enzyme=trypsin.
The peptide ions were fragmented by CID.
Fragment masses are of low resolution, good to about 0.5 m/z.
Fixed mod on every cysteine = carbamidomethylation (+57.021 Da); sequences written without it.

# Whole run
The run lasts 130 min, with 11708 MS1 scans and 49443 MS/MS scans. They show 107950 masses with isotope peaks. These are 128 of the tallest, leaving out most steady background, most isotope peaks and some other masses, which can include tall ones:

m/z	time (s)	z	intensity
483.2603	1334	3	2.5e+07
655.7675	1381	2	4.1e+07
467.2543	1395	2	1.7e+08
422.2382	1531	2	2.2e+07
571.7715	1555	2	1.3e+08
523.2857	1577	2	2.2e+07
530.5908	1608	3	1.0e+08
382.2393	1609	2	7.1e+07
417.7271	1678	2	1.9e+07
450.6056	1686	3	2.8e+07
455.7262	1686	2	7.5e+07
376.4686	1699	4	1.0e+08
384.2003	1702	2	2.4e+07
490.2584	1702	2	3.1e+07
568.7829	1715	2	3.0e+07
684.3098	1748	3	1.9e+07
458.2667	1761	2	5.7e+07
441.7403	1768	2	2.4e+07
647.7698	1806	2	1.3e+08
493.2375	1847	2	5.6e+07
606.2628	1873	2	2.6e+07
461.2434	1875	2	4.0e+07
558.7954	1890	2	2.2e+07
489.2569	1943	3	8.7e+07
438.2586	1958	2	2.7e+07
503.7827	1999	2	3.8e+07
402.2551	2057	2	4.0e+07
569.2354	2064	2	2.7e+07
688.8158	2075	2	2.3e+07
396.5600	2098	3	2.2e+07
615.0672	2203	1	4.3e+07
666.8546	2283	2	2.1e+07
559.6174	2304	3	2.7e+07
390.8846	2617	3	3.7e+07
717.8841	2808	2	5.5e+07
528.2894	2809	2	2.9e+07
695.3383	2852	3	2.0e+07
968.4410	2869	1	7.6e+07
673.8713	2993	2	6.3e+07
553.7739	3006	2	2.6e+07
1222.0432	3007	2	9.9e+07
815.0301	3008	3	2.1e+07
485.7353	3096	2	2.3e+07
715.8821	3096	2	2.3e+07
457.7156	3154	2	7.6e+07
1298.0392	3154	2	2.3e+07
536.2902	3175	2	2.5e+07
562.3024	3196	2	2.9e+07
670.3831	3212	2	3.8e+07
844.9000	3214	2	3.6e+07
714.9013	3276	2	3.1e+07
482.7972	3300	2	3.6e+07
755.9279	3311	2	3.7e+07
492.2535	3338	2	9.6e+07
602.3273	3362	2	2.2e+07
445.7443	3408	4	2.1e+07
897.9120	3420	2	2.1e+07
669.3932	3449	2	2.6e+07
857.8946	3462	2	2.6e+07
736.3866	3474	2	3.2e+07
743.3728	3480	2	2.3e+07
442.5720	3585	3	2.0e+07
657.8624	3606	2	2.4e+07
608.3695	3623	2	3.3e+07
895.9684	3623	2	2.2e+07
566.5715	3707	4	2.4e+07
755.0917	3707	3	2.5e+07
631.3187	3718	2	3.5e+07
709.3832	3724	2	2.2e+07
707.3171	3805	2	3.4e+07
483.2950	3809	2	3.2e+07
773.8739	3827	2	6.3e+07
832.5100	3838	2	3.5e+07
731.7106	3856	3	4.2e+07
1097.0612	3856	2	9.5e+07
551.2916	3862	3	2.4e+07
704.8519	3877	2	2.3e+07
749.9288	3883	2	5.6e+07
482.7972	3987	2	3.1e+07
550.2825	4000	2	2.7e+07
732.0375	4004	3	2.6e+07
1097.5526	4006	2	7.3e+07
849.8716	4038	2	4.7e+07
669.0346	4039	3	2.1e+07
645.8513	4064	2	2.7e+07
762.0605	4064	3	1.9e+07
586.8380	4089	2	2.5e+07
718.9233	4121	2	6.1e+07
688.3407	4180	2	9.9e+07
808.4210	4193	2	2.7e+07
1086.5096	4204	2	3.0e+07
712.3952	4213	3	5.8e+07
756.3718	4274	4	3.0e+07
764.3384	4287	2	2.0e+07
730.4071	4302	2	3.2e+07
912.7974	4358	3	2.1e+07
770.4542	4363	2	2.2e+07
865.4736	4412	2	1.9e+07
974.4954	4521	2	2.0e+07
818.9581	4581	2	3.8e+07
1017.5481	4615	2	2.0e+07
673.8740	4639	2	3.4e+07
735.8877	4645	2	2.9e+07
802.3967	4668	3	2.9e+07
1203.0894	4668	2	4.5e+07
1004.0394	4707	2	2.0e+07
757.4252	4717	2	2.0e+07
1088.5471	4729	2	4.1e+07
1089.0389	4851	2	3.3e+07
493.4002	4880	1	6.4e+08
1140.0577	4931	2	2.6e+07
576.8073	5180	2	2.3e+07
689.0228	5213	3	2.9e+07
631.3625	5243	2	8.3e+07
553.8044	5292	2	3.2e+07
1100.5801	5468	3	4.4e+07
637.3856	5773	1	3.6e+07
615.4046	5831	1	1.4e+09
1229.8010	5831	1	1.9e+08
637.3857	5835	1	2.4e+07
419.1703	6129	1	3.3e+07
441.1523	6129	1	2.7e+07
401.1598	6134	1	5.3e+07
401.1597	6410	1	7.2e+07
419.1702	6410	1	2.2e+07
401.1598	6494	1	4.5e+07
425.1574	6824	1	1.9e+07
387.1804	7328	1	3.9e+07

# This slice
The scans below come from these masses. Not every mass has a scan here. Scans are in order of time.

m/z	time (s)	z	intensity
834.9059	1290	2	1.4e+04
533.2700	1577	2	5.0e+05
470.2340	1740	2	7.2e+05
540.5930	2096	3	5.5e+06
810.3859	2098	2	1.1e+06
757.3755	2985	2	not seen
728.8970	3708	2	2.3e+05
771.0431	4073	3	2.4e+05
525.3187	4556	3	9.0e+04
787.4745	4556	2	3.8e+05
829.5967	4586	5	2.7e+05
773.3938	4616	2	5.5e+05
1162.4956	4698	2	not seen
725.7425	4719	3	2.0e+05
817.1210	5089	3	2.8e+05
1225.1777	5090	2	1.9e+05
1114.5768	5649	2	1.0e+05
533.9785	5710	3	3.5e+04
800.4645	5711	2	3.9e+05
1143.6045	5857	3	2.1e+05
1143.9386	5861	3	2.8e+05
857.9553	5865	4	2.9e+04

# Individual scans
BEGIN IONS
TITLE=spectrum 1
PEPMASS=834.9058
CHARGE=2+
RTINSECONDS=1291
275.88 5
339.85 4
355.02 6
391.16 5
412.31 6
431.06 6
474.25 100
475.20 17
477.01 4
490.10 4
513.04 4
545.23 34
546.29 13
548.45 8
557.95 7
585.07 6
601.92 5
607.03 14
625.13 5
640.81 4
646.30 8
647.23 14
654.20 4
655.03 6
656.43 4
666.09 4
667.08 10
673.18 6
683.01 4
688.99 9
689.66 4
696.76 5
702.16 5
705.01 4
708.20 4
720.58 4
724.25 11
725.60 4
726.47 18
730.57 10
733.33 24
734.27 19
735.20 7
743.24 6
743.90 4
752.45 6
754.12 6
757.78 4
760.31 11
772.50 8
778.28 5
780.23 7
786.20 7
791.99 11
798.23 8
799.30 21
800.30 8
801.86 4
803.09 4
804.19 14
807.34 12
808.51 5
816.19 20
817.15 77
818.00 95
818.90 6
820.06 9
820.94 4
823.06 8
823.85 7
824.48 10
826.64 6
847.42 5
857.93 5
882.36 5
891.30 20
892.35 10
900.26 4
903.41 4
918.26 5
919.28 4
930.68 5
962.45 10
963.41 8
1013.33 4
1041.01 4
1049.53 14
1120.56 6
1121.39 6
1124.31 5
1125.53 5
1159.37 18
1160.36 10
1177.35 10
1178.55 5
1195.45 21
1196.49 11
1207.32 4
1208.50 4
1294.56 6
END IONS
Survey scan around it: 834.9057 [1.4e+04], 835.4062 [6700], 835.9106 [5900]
Likeliest peptide: LSSSSSASASASTAPTTR (0.99)
Ion assignments: y4 474.25 | y4 M+1 475.20 | y5 545.23 | y5 M+1 546.29 | y6 646.30 | y7 733.33 | b9-H2O 760.31 | b9 778.28 | y9 891.30 | y9 M+1 892.35 | b11-H2O 918.26 | b11-H2O M+1 919.28 | y10 962.45 | y11 1049.53 | y12 1120.56 | b14 1195.45 | b14 M+1 1196.49 | y14 1294.56

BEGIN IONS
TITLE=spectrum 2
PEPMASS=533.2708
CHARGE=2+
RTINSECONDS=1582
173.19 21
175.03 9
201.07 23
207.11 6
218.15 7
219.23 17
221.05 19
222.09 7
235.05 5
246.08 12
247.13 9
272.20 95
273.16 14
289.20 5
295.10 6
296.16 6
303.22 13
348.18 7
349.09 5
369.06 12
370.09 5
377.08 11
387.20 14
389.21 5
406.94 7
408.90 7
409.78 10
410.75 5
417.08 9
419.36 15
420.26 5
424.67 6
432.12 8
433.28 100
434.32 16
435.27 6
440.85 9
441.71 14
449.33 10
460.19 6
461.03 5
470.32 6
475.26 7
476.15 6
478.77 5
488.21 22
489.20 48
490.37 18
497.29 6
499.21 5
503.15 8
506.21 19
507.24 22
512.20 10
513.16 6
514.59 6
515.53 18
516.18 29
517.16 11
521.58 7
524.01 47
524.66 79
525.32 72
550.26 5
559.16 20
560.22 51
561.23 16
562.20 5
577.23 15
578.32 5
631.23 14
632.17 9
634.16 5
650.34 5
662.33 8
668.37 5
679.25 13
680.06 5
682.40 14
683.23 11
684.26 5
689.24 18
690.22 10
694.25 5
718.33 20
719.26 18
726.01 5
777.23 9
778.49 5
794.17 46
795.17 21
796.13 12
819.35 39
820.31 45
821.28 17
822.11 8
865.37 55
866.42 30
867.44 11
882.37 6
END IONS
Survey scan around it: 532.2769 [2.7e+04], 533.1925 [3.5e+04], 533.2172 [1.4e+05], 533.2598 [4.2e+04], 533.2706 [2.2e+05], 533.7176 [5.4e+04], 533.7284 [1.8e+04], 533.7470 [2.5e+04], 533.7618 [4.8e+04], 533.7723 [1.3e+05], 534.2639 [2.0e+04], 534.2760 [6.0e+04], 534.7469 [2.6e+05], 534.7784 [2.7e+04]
Likeliest peptide: TVFSAAGEQR (0.99)
Ion assignments: y1 175.03 | b2 201.07 | y2 303.22 | b3 348.18 | b4-H2O 417.08 | y3 432.12 | y8^2+ 433.28 | b5-H2O 488.21 | y4 489.20 | y4 M+1 490.37 | b5 506.21 | precursor-H2O^2+ 524.66 | b6-H2O 559.16 | y5 560.22 | y5 M+1 561.23 | b6 577.23 | b6 M+1 578.32 | y6 631.23 | y7 718.33 | y8 865.37 | y8 M+1 866.42

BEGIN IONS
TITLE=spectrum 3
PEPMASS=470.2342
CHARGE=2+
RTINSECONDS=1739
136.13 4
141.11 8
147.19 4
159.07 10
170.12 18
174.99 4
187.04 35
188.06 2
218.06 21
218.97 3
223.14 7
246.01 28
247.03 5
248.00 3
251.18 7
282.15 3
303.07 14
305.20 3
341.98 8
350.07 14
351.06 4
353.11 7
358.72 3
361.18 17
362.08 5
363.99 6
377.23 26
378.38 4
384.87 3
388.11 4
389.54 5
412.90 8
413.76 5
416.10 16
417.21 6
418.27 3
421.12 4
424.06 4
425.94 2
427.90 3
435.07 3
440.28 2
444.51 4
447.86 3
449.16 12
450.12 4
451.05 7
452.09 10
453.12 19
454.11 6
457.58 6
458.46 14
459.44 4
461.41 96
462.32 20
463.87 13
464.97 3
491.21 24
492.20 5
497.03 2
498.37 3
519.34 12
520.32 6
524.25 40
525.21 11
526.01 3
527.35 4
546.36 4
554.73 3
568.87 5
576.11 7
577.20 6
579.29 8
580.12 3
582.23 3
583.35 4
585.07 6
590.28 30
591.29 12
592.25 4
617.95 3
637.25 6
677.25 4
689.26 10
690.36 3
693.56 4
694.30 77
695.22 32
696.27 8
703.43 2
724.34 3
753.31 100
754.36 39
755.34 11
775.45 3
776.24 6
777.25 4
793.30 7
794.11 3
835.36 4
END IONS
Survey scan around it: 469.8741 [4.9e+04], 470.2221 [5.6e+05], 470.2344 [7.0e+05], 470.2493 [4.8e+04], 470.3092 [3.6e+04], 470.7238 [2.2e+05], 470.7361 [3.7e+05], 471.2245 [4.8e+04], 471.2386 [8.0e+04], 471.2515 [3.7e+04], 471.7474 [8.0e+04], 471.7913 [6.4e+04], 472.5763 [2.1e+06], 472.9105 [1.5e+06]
Likeliest peptide: GEYVNMVK (0.99)
Ion assignments: a2 159.07 | b2 187.04 | y2 or y4^2+ 246.01 | b3 350.07 | b3 M+1 351.06 | y3 377.23 | y3 M+1 378.38 | b4 449.16 | b4 M+1 450.12 | precursor-H2O^2+ 461.41 | y4 491.21 | y4 M+1 492.20 | y5 590.28 | y5 M+1 591.29 | b6-NH3 677.25 | b6 694.30 | b6 M+1 695.22 | y6 753.31 | y6 M+1 754.36 | b7-NH3 776.24 | b7-NH3 M+1 777.25 | b7 793.30 | b7 M+1 794.11

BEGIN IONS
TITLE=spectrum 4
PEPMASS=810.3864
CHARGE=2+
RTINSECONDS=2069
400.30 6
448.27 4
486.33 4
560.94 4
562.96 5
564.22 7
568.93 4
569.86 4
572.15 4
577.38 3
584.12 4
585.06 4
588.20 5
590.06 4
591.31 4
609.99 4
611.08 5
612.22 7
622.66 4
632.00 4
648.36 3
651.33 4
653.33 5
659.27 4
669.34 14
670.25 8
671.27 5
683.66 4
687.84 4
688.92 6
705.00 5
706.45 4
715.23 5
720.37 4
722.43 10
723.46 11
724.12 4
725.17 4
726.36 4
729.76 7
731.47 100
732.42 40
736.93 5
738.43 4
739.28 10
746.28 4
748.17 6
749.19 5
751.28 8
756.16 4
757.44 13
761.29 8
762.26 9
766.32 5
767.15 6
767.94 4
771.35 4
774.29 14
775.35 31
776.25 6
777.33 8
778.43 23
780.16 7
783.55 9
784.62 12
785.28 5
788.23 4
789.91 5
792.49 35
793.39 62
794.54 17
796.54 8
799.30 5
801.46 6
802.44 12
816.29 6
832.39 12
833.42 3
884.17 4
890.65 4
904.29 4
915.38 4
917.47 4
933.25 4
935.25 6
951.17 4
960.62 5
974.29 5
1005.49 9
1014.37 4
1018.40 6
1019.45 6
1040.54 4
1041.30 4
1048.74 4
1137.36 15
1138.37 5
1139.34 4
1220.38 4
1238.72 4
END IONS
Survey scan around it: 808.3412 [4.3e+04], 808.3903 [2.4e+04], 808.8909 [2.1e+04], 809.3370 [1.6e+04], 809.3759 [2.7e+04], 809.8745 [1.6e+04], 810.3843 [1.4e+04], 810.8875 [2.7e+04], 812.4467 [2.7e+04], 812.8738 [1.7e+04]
Likeliest peptide: SAPQSMWYGPDRPK (0.99)
Ion assignments: y3 400.30 | y5 612.22 | y6 669.34 | y6 M+1 670.25 | y12-H2O^2+ 722.43 | y12^2+ 731.47 | b7-NH3 771.35 | y7 832.39 | y7 M+1 833.42

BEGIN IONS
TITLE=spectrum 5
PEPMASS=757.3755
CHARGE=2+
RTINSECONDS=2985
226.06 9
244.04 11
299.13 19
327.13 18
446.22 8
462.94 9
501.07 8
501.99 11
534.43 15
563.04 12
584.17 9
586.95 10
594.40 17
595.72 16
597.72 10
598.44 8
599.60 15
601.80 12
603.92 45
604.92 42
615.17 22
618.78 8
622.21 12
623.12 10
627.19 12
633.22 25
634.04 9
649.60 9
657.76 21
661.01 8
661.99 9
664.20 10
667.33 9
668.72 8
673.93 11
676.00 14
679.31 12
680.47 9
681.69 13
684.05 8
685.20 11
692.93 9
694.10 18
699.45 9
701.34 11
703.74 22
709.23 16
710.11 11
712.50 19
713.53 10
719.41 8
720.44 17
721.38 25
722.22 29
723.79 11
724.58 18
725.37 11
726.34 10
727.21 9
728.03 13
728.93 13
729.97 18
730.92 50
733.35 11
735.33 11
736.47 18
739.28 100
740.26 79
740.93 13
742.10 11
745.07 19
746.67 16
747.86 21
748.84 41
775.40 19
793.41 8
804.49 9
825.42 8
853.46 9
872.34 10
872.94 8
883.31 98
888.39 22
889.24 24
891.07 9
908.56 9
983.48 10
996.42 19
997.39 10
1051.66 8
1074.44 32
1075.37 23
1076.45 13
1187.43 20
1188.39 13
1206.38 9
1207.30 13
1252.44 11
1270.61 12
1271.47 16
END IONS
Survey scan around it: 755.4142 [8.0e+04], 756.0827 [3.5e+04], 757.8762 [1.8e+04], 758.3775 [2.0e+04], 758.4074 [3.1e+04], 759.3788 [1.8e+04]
Likeliest peptide: YYIGEIDESTVPK (0.99)
Ion assignments: y2-H2O 226.06 | y2 244.04 | a2 299.13 | b2 327.13 | y11^2+ 594.40 | b6 739.28 | precursor-H2O^2+ 748.84 | y7 775.40 | y8 888.39 | y10 1074.44 | y10 M+1 1075.37

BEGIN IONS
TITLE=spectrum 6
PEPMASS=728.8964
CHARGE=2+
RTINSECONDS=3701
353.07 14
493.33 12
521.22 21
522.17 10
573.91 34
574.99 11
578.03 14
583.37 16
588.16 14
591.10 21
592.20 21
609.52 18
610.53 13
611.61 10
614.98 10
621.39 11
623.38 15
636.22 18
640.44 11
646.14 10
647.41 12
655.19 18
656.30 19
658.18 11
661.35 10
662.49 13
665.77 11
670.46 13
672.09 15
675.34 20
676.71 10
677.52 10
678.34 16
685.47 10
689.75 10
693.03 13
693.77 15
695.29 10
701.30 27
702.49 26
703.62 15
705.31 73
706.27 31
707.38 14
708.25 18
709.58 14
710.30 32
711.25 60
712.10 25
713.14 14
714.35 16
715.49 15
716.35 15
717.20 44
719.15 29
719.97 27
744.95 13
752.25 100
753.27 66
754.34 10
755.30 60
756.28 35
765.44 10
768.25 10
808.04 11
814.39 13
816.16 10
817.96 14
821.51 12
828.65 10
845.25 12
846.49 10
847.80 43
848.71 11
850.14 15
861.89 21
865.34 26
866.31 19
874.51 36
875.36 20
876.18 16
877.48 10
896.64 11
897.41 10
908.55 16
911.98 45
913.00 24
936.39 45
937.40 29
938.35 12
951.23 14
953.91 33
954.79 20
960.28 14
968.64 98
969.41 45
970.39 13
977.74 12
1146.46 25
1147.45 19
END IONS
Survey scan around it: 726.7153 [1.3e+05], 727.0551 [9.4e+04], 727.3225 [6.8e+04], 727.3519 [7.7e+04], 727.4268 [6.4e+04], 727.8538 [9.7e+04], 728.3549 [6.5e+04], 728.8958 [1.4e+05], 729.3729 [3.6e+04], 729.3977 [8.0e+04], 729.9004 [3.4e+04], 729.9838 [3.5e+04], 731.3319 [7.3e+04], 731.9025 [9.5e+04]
Likeliest peptide: [Gln->pyro-Glu]-QKAPIALPMETFK (0.90)
Ion assignments: b5 521.22 | y10^2+ 573.91 | y5 655.19 | b7 705.31 | b7 M+1 706.27 | y6 752.25 | y7 865.34 | y8 936.39 | y8 M+1 937.40 | y10 or b11-NH3 1146.46

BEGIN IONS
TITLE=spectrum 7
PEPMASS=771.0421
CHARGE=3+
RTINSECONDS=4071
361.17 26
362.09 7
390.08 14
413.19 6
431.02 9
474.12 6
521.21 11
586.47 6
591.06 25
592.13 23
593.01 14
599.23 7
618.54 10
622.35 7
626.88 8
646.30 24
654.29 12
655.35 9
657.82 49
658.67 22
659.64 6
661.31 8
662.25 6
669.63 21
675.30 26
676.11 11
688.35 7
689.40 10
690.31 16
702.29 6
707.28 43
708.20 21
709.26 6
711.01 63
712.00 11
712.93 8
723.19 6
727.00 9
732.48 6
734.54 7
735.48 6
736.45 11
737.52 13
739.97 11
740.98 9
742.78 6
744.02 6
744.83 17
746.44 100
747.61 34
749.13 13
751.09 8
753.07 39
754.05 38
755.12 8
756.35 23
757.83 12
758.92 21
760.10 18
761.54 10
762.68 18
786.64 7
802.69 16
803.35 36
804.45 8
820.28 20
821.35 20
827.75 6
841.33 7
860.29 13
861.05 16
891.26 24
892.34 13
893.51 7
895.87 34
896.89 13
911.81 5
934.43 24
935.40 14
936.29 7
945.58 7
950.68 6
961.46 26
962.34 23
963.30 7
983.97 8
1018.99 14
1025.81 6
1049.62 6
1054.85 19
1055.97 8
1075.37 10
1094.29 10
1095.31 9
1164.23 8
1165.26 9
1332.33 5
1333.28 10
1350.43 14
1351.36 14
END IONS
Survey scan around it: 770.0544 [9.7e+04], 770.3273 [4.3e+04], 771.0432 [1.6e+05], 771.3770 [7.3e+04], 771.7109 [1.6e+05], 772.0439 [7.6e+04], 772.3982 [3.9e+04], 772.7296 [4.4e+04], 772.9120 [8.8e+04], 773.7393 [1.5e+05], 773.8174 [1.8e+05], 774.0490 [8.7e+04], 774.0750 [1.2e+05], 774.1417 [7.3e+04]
Likeliest peptide: LADLVEEHAEELAALDAMDAGK (0.99)
Ion assignments: y4 390.08 | b4 413.19 | y5 521.21 | y6 592.13 | b12^2+ 675.30 | y7 707.28 | y7 M+1 708.20 | b13^2+ 711.01 | b14^2+ 746.44 | b15^2+ 803.35 | y8 820.28 | b16^2+ 860.29 | y9 891.26 | y9 M+1 892.34 | b17^2+ 895.87 | b18^2+ 961.46 | y10 962.34 | y10 M+1 963.30 | b19^2+ 1018.99 | y20-H2O^2+ or b20^2+ 1054.85 | y11 1075.37

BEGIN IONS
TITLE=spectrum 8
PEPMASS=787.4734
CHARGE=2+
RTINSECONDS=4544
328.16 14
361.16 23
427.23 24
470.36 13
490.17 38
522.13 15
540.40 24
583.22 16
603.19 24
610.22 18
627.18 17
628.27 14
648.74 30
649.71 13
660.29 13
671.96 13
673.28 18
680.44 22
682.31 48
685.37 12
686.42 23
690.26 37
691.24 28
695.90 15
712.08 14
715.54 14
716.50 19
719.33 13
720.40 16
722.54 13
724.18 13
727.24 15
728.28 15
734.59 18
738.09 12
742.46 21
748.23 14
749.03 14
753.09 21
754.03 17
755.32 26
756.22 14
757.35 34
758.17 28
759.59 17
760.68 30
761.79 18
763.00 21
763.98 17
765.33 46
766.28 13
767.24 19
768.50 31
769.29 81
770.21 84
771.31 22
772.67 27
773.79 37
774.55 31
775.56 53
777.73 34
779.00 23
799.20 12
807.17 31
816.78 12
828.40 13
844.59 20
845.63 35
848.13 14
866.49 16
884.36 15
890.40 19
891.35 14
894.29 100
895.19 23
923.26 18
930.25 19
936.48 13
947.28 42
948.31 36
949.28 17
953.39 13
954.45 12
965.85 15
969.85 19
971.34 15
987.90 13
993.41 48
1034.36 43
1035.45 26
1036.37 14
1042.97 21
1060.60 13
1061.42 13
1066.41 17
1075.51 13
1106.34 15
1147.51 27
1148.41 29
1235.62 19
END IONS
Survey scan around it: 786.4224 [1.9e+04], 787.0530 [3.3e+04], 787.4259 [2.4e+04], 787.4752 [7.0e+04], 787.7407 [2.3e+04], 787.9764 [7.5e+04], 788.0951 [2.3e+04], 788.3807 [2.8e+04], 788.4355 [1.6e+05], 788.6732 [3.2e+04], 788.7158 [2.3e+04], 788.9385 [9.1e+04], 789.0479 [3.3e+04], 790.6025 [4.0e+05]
Likeliest peptide: TLLVLSGVTSLETLK (0.99)
Ion assignments: b3 328.16 | y3 361.16 | b4 427.23 | y4 490.17 | b5 540.40 | y5 603.19 | y6-NH3 673.28 | y13^2+ 680.44 | y6 690.26 | b8-H2O 765.33 | b8-H2O M+1 766.28 | b9 884.36 | y8 890.40 | y8 M+1 891.35 | y9 947.28 | y10 1034.36 | y10 M+1 1035.45 | y11 1147.51

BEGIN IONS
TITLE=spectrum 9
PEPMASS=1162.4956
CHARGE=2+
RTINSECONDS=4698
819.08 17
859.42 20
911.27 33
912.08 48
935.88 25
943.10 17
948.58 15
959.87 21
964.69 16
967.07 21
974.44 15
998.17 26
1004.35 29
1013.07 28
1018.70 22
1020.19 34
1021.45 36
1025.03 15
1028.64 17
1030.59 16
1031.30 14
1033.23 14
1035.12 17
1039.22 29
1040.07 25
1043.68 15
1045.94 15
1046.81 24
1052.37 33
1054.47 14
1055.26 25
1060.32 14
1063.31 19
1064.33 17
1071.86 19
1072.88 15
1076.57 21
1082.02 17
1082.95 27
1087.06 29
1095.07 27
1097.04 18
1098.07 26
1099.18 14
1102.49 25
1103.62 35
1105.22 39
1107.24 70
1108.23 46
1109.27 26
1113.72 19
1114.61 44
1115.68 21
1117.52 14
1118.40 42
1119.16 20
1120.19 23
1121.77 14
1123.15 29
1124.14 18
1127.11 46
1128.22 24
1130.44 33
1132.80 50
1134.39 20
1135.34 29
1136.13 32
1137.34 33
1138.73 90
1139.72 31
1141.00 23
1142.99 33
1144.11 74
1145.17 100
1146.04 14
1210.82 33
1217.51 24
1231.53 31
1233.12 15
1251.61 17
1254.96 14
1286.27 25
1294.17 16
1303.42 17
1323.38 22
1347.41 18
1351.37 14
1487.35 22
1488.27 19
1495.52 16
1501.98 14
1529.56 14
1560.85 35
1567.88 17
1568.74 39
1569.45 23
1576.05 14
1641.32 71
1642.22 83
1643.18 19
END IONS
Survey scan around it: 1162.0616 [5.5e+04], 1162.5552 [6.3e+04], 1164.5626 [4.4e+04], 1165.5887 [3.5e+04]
Likeliest peptide: GGDTIWGDLDWSPEEDYDPR as its M+1 isotope (0.25); another sequence or form (0.75)
Ion assignments: y13^2+ 819.08 | y8 1020.19 | b10 1030.59 | y18^2+ 1105.22 | y9 1107.24 | y9 M+1 1108.23 | b12 1303.42 | b14 1529.56

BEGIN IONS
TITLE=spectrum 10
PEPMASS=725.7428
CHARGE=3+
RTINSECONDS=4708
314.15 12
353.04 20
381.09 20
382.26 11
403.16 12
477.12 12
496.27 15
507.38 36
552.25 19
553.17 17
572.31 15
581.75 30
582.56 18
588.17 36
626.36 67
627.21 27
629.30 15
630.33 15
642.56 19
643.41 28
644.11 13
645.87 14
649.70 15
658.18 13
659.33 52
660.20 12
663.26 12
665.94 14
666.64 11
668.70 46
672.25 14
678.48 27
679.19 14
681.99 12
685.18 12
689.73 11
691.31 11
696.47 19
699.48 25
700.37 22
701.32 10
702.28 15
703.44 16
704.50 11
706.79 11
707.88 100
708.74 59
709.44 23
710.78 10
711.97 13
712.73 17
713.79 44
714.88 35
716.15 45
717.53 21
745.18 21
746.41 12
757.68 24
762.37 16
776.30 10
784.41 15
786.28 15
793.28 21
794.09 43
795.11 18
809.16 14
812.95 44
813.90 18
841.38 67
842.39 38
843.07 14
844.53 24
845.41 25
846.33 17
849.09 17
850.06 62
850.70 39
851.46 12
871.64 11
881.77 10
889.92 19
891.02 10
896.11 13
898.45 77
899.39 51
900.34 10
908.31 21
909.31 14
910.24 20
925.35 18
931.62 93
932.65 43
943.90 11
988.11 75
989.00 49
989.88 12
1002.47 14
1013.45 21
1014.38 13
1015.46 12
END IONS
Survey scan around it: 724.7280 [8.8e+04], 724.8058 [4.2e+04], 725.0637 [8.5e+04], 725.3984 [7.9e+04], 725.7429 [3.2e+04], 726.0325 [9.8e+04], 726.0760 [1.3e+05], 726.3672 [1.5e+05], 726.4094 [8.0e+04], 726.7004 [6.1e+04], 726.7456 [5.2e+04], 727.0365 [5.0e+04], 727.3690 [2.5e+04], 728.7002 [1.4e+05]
Likeliest peptide: SLLYIETADRPGLLMEIIK (0.90)
Ion assignments: b3 314.15 | y9^2+ 507.38 | b11^2+ 630.33 | b12^2+ or y17^3+ 659.33 | y12^2+ 678.48 | y15^2+ 850.06 | y16^2+ 931.62 | y17^2+ 988.11

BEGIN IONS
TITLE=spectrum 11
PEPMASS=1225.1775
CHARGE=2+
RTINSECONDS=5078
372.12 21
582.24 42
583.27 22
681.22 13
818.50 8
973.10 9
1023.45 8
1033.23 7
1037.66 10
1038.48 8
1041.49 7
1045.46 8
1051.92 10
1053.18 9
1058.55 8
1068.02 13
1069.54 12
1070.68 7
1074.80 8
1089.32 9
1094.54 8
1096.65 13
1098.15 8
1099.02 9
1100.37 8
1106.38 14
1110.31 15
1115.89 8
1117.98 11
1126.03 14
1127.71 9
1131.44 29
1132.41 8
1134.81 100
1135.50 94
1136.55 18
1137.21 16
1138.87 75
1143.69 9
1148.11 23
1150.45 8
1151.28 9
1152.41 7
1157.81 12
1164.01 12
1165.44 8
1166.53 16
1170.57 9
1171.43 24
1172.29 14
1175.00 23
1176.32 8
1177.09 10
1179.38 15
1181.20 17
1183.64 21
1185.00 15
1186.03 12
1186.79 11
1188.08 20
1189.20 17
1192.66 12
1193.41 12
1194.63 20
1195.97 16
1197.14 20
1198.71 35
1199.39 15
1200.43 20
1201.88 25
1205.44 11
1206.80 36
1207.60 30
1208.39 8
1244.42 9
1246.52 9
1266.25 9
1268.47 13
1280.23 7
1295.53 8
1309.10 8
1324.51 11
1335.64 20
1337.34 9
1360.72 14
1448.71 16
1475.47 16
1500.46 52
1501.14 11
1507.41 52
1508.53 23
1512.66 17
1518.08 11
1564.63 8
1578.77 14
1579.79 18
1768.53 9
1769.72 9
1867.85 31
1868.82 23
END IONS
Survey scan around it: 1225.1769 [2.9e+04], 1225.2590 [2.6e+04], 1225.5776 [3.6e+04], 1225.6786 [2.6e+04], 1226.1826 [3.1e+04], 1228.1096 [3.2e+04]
Likeliest peptide: TSTQVALNWLIAQENVVPIPGAK (0.90)
Ion assignments: y4 372.12 | y6 582.24 | y7 681.22 | y10 1023.45 | y13 1335.64 | y14 1448.71 | b17 1867.85 | b17 M+1 1868.82

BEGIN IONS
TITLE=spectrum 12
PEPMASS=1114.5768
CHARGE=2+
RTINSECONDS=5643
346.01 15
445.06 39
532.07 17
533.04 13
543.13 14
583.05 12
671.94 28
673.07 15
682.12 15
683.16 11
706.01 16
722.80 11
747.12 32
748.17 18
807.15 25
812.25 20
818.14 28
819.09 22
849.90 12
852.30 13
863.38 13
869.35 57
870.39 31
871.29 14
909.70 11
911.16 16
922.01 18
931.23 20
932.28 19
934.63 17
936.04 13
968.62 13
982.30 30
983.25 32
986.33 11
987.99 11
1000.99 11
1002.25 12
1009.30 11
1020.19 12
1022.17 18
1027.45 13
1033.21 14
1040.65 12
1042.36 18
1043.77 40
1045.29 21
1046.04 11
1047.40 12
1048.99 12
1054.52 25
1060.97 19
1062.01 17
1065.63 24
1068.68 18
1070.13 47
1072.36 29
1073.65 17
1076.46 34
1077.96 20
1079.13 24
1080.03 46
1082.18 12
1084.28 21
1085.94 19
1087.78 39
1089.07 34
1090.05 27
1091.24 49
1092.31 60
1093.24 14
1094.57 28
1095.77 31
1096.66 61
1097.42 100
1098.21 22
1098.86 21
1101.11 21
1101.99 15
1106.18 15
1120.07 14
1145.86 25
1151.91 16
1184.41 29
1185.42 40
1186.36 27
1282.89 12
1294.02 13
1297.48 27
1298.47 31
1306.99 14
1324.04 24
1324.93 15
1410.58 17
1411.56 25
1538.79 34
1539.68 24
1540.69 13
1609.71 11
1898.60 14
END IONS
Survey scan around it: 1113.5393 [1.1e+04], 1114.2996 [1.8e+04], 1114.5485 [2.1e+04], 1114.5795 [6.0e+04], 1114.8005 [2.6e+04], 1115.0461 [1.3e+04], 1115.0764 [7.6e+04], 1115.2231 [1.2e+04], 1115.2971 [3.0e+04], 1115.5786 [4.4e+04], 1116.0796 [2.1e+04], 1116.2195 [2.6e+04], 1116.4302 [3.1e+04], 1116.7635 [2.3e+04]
Likeliest peptide: [Acetyl]-ATMVSSAGALLAMLGENHTALK (0.99)
Ion assignments: b3 346.01 | b4 445.06 | b5 532.07 | y13^2+ 706.01 | b8 747.12 | b8 M+1 748.17 | y7 812.25 | b9 818.14 | y8-NH3 852.30 | y8 869.35 | y8 M+1 870.39 | b10 931.23 | y9 982.30 | b12-H2O 1097.42 | y11 1184.41 | y12 1297.48 | y13 1410.58 | y15 1538.79 | y15 M+1 1539.68 | y16 1609.71

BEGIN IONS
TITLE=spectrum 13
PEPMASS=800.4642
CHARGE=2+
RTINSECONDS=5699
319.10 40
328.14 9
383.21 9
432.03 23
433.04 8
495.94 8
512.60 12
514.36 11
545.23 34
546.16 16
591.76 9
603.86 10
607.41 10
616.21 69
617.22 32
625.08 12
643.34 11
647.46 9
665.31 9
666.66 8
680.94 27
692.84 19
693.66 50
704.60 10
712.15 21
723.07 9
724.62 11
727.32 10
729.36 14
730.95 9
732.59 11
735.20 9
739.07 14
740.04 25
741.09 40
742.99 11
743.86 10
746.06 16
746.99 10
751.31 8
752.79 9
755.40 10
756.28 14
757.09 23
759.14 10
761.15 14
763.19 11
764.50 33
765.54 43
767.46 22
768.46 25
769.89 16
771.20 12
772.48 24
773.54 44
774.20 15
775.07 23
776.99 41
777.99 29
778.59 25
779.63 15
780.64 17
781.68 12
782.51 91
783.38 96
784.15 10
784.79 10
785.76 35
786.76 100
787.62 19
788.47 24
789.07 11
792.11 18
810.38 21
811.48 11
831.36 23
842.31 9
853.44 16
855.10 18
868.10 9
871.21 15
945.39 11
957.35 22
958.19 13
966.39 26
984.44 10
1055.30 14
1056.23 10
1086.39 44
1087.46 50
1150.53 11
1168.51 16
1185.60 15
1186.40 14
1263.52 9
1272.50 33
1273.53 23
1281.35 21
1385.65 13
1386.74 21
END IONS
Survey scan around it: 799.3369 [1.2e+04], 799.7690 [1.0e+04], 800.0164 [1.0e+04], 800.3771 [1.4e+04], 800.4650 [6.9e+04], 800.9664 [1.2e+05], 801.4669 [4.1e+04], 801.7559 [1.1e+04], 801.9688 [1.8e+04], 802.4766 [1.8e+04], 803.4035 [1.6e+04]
Likeliest peptide: TILSVEDIIALIGDK (0.99)
Ion assignments: y3 319.10 | b3 328.14 | y4 432.03 | y4 M+1 433.04 | b5 514.36 | y5 545.23 | y5 M+1 546.16 | y6 616.21 | y6 M+1 617.22 | b6-H2O 625.08 | b6 643.34 | y13^2+ 693.66 | y7 729.36 | y8 842.31 | b8 871.21 | y9 957.35 | y9 M+1 958.19 | b9-H2O 966.39 | b9 984.44 | y10 1086.39 | b11-H2O 1150.53 | b11 1168.51 | y11 1185.60 | y11 M+1 1186.40 | y12 1272.50 | y12 M+1 1273.53 | y13 1385.65

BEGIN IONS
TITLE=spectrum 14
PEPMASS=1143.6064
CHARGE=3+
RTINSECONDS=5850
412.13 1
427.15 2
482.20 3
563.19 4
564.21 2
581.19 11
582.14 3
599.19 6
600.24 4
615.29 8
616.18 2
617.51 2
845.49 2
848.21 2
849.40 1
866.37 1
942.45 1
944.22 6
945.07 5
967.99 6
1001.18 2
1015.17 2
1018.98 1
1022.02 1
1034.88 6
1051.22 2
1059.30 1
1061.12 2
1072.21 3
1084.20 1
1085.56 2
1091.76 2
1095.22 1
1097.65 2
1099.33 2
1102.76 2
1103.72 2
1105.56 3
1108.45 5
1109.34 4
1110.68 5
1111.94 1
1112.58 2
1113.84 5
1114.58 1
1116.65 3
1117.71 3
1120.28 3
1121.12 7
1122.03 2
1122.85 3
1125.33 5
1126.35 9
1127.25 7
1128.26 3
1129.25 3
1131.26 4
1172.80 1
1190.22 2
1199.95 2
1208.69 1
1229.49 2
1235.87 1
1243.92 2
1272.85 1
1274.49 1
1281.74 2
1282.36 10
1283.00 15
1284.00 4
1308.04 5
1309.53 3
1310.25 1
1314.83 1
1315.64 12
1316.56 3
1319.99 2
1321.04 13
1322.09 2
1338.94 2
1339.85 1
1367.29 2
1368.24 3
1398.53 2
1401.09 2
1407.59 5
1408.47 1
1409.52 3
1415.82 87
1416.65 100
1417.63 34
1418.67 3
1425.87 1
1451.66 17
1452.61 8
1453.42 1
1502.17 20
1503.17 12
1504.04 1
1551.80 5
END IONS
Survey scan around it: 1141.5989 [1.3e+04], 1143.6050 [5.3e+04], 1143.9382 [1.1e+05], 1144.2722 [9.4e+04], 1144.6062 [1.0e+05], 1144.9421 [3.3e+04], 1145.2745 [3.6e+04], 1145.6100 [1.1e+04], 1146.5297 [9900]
Likeliest peptide: TLLVTAPGLGQYVSGAILFEETLYQSTTDGKR (0.90)
Ion assignments: b4 427.15 | b6-H2O 581.19 | b6-H2O M+1 582.14 | y18^2+ 1015.17 | b22^2+ 1131.26 | y23^2+ 1282.36 | y24^2+ 1338.94 | y25^2+ 1367.29 | y26^2+ 1415.82 | y27^2+ 1451.66 | y28^2+ 1502.17

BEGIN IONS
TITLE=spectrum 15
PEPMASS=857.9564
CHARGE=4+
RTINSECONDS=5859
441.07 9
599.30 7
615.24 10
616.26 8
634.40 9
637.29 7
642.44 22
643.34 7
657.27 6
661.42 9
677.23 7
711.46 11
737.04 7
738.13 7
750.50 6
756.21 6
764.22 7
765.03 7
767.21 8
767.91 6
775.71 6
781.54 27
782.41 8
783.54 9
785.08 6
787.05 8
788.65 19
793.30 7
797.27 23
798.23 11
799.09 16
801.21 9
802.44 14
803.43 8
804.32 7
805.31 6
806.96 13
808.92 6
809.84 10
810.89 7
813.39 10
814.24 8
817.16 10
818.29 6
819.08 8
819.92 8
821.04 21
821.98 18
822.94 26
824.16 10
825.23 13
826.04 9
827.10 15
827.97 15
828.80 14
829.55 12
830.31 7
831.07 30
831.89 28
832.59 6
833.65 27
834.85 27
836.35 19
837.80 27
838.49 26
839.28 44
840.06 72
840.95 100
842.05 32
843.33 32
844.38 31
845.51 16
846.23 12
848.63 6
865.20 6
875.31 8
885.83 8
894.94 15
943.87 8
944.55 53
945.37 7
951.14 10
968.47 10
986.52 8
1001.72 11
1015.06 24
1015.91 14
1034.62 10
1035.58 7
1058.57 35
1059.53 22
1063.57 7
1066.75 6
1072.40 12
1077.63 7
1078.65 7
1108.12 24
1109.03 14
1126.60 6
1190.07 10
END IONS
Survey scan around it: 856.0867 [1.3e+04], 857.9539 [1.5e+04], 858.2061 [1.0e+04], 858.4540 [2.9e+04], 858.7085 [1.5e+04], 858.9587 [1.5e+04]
Likeliest peptide: TLLVTAPGLGQYVSGAILFEETLYQSTTDGKR (0.90)
Ion assignments: b6 599.30 | y26^3+ 944.55 | y16^2+ 951.14 | y17^2+ 986.52 | y18^2+ 1015.06 | b11-NH3 or y29^3+ 1034.62 | y19^2+ 1058.57 | y20^2+ 1108.12

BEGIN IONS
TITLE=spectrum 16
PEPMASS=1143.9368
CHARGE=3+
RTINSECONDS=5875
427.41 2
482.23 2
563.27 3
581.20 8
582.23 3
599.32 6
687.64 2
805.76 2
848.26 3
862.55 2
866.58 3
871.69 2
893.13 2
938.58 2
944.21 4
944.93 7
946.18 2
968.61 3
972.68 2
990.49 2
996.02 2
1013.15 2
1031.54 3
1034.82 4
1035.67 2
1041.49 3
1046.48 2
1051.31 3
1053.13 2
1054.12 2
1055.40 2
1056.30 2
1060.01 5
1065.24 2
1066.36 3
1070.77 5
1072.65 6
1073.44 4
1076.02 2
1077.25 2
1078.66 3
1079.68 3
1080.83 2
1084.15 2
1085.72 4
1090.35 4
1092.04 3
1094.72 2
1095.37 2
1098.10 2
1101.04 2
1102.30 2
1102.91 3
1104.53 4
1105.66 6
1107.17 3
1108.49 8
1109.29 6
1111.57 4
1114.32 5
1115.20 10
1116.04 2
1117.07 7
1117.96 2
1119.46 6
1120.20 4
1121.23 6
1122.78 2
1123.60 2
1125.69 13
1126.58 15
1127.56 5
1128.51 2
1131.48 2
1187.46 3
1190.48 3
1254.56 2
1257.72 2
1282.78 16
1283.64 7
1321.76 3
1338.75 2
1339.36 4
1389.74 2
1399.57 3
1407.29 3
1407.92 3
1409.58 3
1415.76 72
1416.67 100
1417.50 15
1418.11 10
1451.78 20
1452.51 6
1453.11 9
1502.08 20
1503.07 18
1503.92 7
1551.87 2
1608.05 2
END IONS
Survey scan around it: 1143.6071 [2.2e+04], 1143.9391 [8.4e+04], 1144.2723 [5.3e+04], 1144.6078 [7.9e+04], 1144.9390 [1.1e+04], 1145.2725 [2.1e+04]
Against scan 14, the neutral mass is about 0.99 Da heavier. Recurring here: that scan's y23^2+, y24^2+, y27^2+ and y28^2+.
Likeliest peptide: TLLVTAPGLGQYVSGAILFEETLYQ[Deamidated]STTDGKR (0.75); another sequence or form (0.25)
Ion assignments: b6 599.32 | b9 866.58 | y23^2+ 1282.78 | y24^2+ 1339.36 | y12 1399.57 | y26^2+ 1416.67 | y27^2+ 1451.78 | y28^2+ 1502.08

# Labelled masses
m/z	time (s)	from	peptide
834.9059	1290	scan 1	LSSSSSASASASTAPTTR
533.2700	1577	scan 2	TVFSAAGEQR
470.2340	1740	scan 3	GEYVNMVK
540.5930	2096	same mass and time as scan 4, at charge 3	SAPQSMWYGPDRPK
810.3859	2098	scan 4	SAPQSMWYGPDRPK
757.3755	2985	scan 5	YYIGEIDESTVPK
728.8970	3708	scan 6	[Gln->pyro-Glu]-QKAPIALPMETFK
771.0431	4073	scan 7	LADLVEEHAEELAALDAMDAGK
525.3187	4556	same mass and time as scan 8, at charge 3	TLLVLSGVTSLETLK
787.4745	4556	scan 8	TLLVLSGVTSLETLK
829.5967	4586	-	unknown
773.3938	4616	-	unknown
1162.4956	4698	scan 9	GGDTIWGDLDWSPEEDYDPR as its M+1 isotope (only a guess)
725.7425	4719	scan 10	SLLYIETADRPGLLMEIIK
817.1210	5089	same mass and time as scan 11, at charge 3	TSTQVALNWLIAQENVVPIPGAK
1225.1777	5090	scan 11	TSTQVALNWLIAQENVVPIPGAK
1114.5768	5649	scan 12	[Acetyl]-ATMVSSAGALLAMLGENHTALK
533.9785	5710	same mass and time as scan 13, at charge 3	TILSVEDIIALIGDK
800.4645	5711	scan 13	TILSVEDIIALIGDK
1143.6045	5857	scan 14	TLLVTAPGLGQYVSGAILFEETLYQSTTDGKR
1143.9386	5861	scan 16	TLLVTAPGLGQYVSGAILFEETLYQ[Deamidated]STTDGKR (uncertain)
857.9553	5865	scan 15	TLLVTAPGLGQYVSGAILFEETLYQSTTDGKR